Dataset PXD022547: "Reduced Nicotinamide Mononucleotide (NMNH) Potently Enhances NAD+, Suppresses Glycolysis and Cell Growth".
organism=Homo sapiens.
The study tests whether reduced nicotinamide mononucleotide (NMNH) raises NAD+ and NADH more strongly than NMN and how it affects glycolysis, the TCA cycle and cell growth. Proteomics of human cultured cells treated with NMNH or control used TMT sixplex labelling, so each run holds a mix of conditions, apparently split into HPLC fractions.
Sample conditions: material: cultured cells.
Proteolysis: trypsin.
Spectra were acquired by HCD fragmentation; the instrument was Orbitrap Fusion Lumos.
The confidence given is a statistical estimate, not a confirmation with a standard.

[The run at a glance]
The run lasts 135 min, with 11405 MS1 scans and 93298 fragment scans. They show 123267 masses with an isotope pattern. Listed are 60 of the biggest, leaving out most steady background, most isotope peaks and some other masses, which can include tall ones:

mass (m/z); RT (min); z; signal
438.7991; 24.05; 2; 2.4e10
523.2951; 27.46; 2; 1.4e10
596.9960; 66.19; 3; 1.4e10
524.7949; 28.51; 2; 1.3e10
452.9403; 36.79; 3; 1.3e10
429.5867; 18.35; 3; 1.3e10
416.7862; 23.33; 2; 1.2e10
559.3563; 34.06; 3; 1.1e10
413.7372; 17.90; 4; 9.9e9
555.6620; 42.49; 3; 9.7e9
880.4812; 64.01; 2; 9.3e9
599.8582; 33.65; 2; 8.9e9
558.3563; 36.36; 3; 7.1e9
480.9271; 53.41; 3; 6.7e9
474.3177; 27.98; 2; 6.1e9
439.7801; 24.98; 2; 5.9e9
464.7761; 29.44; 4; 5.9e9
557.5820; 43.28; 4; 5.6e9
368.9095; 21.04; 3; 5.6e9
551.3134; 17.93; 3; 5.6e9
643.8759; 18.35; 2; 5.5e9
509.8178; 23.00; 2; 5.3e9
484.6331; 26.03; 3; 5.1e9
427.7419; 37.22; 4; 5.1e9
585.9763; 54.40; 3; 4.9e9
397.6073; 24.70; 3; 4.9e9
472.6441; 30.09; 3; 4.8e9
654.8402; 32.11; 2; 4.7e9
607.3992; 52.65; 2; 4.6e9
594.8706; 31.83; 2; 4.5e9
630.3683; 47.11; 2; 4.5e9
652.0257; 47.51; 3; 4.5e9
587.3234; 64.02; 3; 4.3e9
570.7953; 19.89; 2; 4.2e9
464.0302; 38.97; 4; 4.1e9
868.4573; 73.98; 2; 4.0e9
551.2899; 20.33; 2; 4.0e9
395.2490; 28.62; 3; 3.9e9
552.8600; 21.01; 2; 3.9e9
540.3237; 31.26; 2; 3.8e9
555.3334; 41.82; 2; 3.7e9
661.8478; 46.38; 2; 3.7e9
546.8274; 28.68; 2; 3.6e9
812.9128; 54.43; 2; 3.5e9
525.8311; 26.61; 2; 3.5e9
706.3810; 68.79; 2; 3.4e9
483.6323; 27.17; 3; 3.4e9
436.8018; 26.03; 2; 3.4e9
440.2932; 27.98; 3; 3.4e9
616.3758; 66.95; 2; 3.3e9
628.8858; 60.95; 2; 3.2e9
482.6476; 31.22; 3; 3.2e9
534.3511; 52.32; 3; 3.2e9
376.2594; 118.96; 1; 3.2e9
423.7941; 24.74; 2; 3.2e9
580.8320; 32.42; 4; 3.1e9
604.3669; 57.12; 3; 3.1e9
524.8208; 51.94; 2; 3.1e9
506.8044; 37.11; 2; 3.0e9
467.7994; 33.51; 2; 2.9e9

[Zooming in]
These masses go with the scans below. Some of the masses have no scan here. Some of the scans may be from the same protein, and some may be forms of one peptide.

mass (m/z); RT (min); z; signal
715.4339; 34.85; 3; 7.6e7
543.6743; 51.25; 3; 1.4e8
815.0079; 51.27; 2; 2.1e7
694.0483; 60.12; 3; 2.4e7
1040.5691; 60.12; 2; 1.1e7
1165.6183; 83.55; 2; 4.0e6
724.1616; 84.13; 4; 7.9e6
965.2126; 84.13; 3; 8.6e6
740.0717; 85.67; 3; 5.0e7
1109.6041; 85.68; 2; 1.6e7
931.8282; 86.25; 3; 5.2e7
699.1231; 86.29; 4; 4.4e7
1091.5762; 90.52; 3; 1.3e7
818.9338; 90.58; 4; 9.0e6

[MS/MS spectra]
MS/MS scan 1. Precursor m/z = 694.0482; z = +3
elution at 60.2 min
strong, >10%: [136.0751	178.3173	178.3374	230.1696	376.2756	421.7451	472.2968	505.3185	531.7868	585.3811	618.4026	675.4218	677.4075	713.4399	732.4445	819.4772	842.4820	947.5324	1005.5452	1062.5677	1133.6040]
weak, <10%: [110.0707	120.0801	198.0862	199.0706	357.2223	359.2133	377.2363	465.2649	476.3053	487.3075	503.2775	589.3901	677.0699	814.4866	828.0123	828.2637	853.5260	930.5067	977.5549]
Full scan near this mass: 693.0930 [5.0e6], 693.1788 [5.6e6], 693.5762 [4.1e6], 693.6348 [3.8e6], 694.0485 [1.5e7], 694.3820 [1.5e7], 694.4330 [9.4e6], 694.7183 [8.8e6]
Putative peptide: (tmt)-ELIQEYGAQSGGLEK(tmt)
Confidence: confident
From: Epiplakin (EPPK1, P58107)
Peak annotations: {"376.28": "y1", "505.32": "y2", "618.40": "y3", "675.42": "y4", "732.44": "y5", "819.48": "y6", "947.53": "y7", "359.21": "b1", "472.30": "b2", "585.38": "b3", "713.44": "b4", "842.48": "b5", "1005.55": "b6", "1062.57": "b7", "1133.60": "b8", "487.31": "y2-H2O", "930.51": "y7-NH3", "465.26": "y7-H2O 2+", "814.49": "a5", "977.55": "a6", "136.08": "imm Y", "230.17": "whole tag"}

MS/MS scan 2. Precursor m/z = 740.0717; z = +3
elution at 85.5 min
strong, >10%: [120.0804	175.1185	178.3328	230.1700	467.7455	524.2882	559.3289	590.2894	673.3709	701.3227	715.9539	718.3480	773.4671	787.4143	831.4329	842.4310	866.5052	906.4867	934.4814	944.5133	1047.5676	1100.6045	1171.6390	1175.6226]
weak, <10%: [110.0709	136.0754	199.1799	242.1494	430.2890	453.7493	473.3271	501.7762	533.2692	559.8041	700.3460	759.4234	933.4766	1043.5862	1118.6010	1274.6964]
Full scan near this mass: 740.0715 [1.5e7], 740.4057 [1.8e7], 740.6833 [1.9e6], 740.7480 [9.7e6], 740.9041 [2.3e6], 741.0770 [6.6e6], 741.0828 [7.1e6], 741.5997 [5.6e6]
Putative peptide: (tmt)-SLEGGNFIAGVLIQGTQER
Confidence: confident
From: Epiplakin (EPPK1, P58107)
Peak annotations: {"175.12": "y1", "533.27": "y4", "590.29": "y5", "718.35": "y6", "831.43": "y7", "944.51": "y8", "1043.59": "y9", "1100.60": "y10", "1171.64": "y11", "430.29": "b2", "559.33": "b3", "673.37": "b5", "787.41": "b6", "934.48": "b7", "1047.57": "b8", "1118.60": "b9", "1175.62": "b10", "1274.70": "b11", "700.35": "y6-H2O", "701.32": "y6-NH3", "759.42": "a6", "906.49": "a7", "242.15": "int. IQ", "120.08": "imm F", "230.17": "whole tag"}

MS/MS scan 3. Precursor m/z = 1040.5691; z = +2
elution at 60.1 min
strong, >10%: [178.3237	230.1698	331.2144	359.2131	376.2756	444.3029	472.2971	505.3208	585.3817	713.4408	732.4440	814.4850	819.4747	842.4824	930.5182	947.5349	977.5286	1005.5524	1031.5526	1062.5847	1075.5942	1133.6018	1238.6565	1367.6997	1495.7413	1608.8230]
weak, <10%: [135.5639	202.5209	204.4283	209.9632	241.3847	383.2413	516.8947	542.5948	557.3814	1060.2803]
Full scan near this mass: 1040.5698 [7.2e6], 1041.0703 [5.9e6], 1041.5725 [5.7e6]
The same neutral mass as scan 1, in a different charge state and at about the same time. The peaks in common include that scan's b5, b6, b8, y1, y2, y5, y6 and y7.
Putative peptide: (tmt)-ELIQEYGAQSGGLEK(tmt)
Confidence: confident
From: Epiplakin (EPPK1, P58107)
Peak annotations: {"376.28": "y1", "505.32": "y2", "732.44": "y5", "819.47": "y6", "947.53": "y7", "1075.59": "y9", "1238.66": "y10", "1367.70": "y11", "359.21": "b1", "472.30": "b2", "585.38": "b3", "713.44": "b4", "842.48": "b5", "1005.55": "b6", "1133.60": "b8", "930.52": "y7-NH3", "331.21": "a1", "444.30": "a2", "557.38": "a3", "814.49": "a5", "230.17": "whole tag"}

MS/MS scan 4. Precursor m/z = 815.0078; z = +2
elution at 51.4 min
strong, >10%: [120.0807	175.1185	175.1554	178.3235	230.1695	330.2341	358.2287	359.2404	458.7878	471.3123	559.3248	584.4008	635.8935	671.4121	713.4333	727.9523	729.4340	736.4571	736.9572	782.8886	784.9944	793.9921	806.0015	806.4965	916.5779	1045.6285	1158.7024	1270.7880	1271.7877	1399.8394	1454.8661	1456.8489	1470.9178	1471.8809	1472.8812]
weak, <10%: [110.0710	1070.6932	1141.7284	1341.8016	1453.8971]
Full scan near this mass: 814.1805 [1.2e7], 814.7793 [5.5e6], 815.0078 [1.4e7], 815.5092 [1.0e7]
Putative peptide: (tmt)-QLIEK(tmt)AEALR
Confidence: confident
From: Epiplakin (EPPK1, P58107)
Peak annotations: {"175.12": "y1", "359.24": "y3", "559.32": "y5", "916.58": "y6", "458.79": "y6 2+", "1045.63": "y7", "1158.70": "y8", "1271.79": "y9", "358.23": "b1", "471.31": "b2", "584.40": "b3", "713.43": "b4", "1070.69": "b5", "1141.73": "b6", "1270.79": "b7", "635.89": "b7 2+", "1341.80": "b8", "671.41": "b8 2+", "727.95": "b9 2+", "330.23": "a1", "806.00": "precursor-H2O 2+", "806.50": "precursor-NH3 2+", "230.17": "whole tag"}

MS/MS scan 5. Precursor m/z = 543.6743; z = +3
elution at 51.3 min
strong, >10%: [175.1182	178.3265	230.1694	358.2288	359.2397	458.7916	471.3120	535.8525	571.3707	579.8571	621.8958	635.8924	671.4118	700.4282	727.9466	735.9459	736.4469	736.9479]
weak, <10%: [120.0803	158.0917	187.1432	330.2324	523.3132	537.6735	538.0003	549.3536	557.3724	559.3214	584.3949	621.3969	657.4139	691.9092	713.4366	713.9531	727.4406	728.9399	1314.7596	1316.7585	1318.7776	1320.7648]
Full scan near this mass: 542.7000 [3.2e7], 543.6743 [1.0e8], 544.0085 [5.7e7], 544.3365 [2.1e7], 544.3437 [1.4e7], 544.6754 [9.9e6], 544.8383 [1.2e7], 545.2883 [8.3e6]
Same neutral mass as scan 4, in a different charge state and at about the same time. The peaks in common include scan 4's b4, b7 2+, b8 2+, b9 2+, y1, y3, y5 and y6 2+.
Putative peptide: (tmt)-QLIEK(tmt)AEALR
Confidence: confident
From: Epiplakin (EPPK1, P58107)
Peak annotations: {"175.12": "y1", "359.24": "y3", "559.32": "y5", "458.79": "y6 2+", "523.31": "y7 2+", "579.86": "y8 2+", "358.23": "b1", "471.31": "b2", "584.39": "b3", "713.44": "b4", "535.85": "b5 2+", "571.37": "b6 2+", "635.89": "b7 2+", "671.41": "b8 2+", "727.95": "b9 2+", "158.09": "y1-NH3", "330.23": "a1", "537.67": "precursor-H2O 3+", "538.00": "precursor-NH3 3+", "230.17": "whole tag"}

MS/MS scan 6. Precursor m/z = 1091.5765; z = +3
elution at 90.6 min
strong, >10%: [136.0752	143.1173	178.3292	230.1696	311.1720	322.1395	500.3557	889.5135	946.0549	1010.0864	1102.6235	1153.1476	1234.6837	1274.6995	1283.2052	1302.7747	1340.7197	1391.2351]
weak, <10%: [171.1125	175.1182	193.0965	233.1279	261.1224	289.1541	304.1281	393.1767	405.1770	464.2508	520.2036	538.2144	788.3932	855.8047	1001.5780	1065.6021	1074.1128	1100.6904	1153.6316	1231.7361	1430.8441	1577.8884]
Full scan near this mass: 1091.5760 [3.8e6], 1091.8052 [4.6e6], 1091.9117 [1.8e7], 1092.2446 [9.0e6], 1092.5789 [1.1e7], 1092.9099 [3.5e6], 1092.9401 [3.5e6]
Putative peptide: AVTGYTDPYTGQQISLFQAMQK(tmt)DLIVR
Confidence: confident
From: Epiplakin (EPPK1, P58107)
Peak annotations: {"175.12": "y1", "500.36": "y4", "1100.69": "y7", "1231.74": "y8", "1302.77": "y9", "1430.84": "y10", "1577.89": "y11", "889.51": "y13 2+", "946.05": "y14 2+", "1010.09": "y15 2+", "1074.11": "y16 2+", "1102.62": "y17 2+", "1153.15": "y18 2+", "1234.68": "y19 2+", "1283.21": "y20 2+", "1340.72": "y21 2+", "1391.24": "y22 2+", "171.11": "b2", "1001.58": "y15-NH3 2+", "1065.60": "y16-NH3 2+", "1274.70": "y20-NH3 2+", "311.17": "b4-H2O", "143.12": "a2", "233.13": "int. PY-CO", "261.12": "int. PY", "304.13": "int. TGY-H2O", "322.14": "int. TGY", "136.08": "imm Y", "230.17": "whole tag"}

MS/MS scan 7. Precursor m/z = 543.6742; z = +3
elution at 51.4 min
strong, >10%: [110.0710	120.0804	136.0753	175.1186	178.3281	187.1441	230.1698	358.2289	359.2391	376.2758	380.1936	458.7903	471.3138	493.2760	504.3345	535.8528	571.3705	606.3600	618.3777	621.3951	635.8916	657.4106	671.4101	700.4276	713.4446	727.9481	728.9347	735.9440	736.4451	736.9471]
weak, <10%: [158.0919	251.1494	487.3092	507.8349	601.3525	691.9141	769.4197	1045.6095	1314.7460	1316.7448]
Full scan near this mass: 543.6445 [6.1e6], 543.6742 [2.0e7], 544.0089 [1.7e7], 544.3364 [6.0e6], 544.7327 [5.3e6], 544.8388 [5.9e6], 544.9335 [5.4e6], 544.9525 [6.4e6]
Same neutral mass as scan 4, in a different charge state and at about the same time. Shared peaks include that scan's b4, b7 2+, b8 2+, b9 2+, y1, y3, y6 2+ and y7.
Putative peptide: (tmt)-QLIEK(tmt)AEALR
Confidence: confident
From: Epiplakin (EPPK1, P58107)
Peak annotations: {"175.12": "y1", "359.24": "y3", "458.79": "y6 2+", "1045.61": "y7", "358.23": "b1", "471.31": "b2", "713.44": "b4", "535.85": "b5 2+", "571.37": "b6 2+", "635.89": "b7 2+", "671.41": "b8 2+", "727.95": "b9 2+", "158.09": "y1-NH3", "230.17": "whole tag"}

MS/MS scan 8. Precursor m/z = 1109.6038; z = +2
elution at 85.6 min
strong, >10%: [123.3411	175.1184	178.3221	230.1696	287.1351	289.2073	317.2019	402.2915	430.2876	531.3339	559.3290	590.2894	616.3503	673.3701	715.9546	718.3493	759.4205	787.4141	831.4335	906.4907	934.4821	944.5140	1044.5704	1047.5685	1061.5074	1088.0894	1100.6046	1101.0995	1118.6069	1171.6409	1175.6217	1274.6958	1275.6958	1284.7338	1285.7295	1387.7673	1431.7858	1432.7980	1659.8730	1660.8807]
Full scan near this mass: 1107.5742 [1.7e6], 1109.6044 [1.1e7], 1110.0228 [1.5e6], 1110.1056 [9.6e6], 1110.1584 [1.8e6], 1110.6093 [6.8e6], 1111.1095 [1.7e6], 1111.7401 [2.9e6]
Same neutral mass as scan 2, in a different charge state and at about the same time. Recurring here: that scan's b11, y1, y5, y6, y7, y8, y10 and y11.
Putative peptide: (tmt)-SLEGGNFIAGVLIQGTQER
Confidence: confident
From: Epiplakin (EPPK1, P58107)
Peak annotations: {"175.12": "y1", "590.29": "y5", "718.35": "y6", "831.43": "y7", "944.51": "y8", "1100.60": "y10", "1171.64": "y11", "1284.73": "y12", "1431.79": "y13", "1659.87": "y16", "317.20": "b1", "430.29": "b2", "559.33": "b3", "616.35": "b4", "673.37": "b5", "787.41": "b6", "934.48": "b7", "1047.57": "b8", "1118.61": "b9", "1175.62": "b10", "1274.70": "b11", "1387.77": "b12", "287.14": "y2-NH3", "289.21": "a1", "402.29": "a2", "531.33": "a3", "759.42": "a6", "906.49": "a7", "1101.10": "precursor-NH3 2+", "230.17": "whole tag", "1275.70": "b11 M+1", "1285.73": "y12 M+1", "1432.80": "y13 M+1", "1660.88": "y16 M+1"}

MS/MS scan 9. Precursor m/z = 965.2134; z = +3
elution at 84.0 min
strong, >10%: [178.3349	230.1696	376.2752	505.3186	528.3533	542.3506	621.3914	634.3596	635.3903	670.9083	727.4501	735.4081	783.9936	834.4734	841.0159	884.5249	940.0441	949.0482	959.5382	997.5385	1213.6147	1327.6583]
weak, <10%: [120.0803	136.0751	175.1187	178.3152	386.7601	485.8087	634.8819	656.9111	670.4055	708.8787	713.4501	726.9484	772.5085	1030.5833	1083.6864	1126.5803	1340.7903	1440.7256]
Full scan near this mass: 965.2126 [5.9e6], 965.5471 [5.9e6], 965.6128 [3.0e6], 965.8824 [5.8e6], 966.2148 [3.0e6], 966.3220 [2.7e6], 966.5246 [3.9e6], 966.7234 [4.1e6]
Putative peptide: (tmt)-GQK(tmt)PTLWALLNSEYVTEEK(tmt)
Confidence: confident
From: Epiplakin (EPPK1, P58107)
Peak annotations: {"376.28": "y1", "505.32": "y2", "634.36": "y3", "735.41": "y4", "834.47": "y5", "997.54": "y6", "1126.58": "y7", "1213.61": "y8", "1327.66": "y9", "1440.73": "y10", "772.51": "b3", "386.76": "b3 2+", "485.81": "b5 2+", "1083.69": "b6", "542.35": "b6 2+", "635.39": "b7 2+", "670.91": "b8 2+", "727.45": "b9 2+", "783.99": "b10 2+", "841.02": "b11 2+", "884.52": "b12 2+", "949.05": "b13 2+", "1030.58": "b14 2+", "940.04": "b13-H2O 2+", "959.54": "precursor-NH3 3+", "136.08": "imm Y", "230.17": "whole tag"}

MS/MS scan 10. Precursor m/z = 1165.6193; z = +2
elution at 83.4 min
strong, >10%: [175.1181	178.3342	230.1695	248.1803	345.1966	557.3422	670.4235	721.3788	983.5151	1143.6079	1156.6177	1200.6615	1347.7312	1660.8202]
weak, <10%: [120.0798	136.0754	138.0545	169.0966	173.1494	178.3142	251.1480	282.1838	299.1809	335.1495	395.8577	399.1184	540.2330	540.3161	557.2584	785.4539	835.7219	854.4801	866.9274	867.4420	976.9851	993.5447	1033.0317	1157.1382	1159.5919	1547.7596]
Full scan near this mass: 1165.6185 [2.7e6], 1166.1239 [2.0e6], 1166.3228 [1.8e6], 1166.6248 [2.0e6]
Putative peptide: AAREELLAEFGSGTLDLPALTR
Confidence: probable
From: Epiplakin (EPPK1, P58107)
Peak annotations: {"175.12": "y1", "557.34": "y5", "670.42": "y6", "785.45": "y7", "1200.66": "y12", "1347.73": "y13", "299.18": "b3", "854.48": "b8", "983.52": "b9", "1660.82": "b16", "540.32": "y5-NH3", "1156.62": "precursor-H2O 2+", "169.10": "int. PA", "282.18": "int. LPA", "120.08": "imm F"}

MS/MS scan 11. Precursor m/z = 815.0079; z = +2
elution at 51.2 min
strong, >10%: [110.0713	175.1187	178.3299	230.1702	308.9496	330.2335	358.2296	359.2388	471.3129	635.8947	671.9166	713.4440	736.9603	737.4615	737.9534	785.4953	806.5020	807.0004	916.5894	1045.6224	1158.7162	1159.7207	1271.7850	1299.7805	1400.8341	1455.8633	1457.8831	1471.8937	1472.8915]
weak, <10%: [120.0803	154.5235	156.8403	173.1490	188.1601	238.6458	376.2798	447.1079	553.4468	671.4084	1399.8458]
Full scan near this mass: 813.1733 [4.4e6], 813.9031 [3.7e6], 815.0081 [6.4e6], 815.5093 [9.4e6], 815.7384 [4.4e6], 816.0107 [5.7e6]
The same neutral mass as scan 5, in a different charge state and at about the same time. Recurring here: scan 5's b1, b2, b4, b7 2+, b8 2+, y1 and y3.
Putative peptide: (tmt)-QLIEK(tmt)AEALR
Confidence: confident
From: Epiplakin (EPPK1, P58107)
Peak annotations: {"175.12": "y1", "359.24": "y3", "916.59": "y6", "1045.62": "y7", "1158.72": "y8", "1271.79": "y9", "358.23": "b1", "471.31": "b2", "713.44": "b4", "635.89": "b7 2+", "671.41": "b8 2+", "330.23": "a1", "806.50": "precursor-NH3 2+", "230.17": "whole tag"}

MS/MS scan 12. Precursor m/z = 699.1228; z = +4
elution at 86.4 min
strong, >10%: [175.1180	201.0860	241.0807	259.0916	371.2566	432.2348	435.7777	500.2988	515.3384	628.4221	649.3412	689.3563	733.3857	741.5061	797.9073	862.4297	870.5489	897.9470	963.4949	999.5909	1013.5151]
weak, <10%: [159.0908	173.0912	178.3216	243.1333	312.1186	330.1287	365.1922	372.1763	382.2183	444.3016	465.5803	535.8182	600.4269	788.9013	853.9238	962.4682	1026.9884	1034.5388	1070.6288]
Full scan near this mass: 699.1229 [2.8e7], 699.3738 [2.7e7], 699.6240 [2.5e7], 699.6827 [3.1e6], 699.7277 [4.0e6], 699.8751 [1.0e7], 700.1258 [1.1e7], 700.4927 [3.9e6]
Putative peptide: (tmt)-LTAIIEEAEEAPGARPQLQDAWR
Confidence: confident
From: Epiplakin (EPPK1, P58107)
Peak annotations: {"175.12": "y1", "432.23": "y3", "1013.52": "y8", "649.34": "y11 2+", "465.58": "y12 3+", "733.39": "y13 2+", "797.91": "y14 2+", "862.43": "y15 2+", "897.95": "y16 2+", "962.47": "y17 2+", "1026.99": "y18 2+", "444.30": "b2", "515.34": "b3", "628.42": "b4", "741.51": "b5", "870.55": "b6", "999.59": "b7", "1070.63": "b8", "689.36": "y12-NH3 2+", "788.90": "y14-H2O 2+", "600.43": "a4", "173.09": "int. TA", "201.09": "int. EA", "241.08": "int. EE-H2O", "243.13": "int. IE", "259.09": "int. EE", "312.12": "int. EEA-H2O", "330.13": "int. EEA", "372.18": "int. IEE", "382.22": "int. RPQ", "159.09": "imm W"}

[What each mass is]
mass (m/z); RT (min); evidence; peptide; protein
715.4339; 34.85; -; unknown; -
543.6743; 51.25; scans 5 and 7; (tmt)-QLIEK(tmt)AEALR; EPPK1
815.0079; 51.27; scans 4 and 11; (tmt)-QLIEK(tmt)AEALR; EPPK1
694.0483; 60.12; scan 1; (tmt)-ELIQEYGAQSGGLEK(tmt); EPPK1
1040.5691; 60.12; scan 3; (tmt)-ELIQEYGAQSGGLEK(tmt); EPPK1
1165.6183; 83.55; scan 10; AAREELLAEFGSGTLDLPALTR; EPPK1
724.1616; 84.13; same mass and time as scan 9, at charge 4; (tmt)-GQK(tmt)PTLWALLNSEYVTEEK(tmt); EPPK1
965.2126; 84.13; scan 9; (tmt)-GQK(tmt)PTLWALLNSEYVTEEK(tmt); EPPK1
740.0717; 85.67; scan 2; (tmt)-SLEGGNFIAGVLIQGTQER; EPPK1
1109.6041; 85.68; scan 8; (tmt)-SLEGGNFIAGVLIQGTQER; EPPK1
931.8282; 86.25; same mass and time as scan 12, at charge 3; (tmt)-LTAIIEEAEEAPGARPQLQDAWR; EPPK1
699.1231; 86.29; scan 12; (tmt)-LTAIIEEAEEAPGARPQLQDAWR; EPPK1
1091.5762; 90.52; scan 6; AVTGYTDPYTGQQISLFQAMQK(tmt)DLIVR; EPPK1
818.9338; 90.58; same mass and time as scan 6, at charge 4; AVTGYTDPYTGQQISLFQAMQK(tmt)DLIVR; EPPK1

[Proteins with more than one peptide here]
- Scans 1, 2, 3, 4, 5, 6, 7, 8, 9, 10, 11 and 12: 7 peptides of Epiplakin (EPPK1, P58107). These scans cover residues 1566-1584, 1648-1674, 1812-1826, 1996-2005, 2117-2135, 2548-2569 and 2571-2593 of its 5088 residues.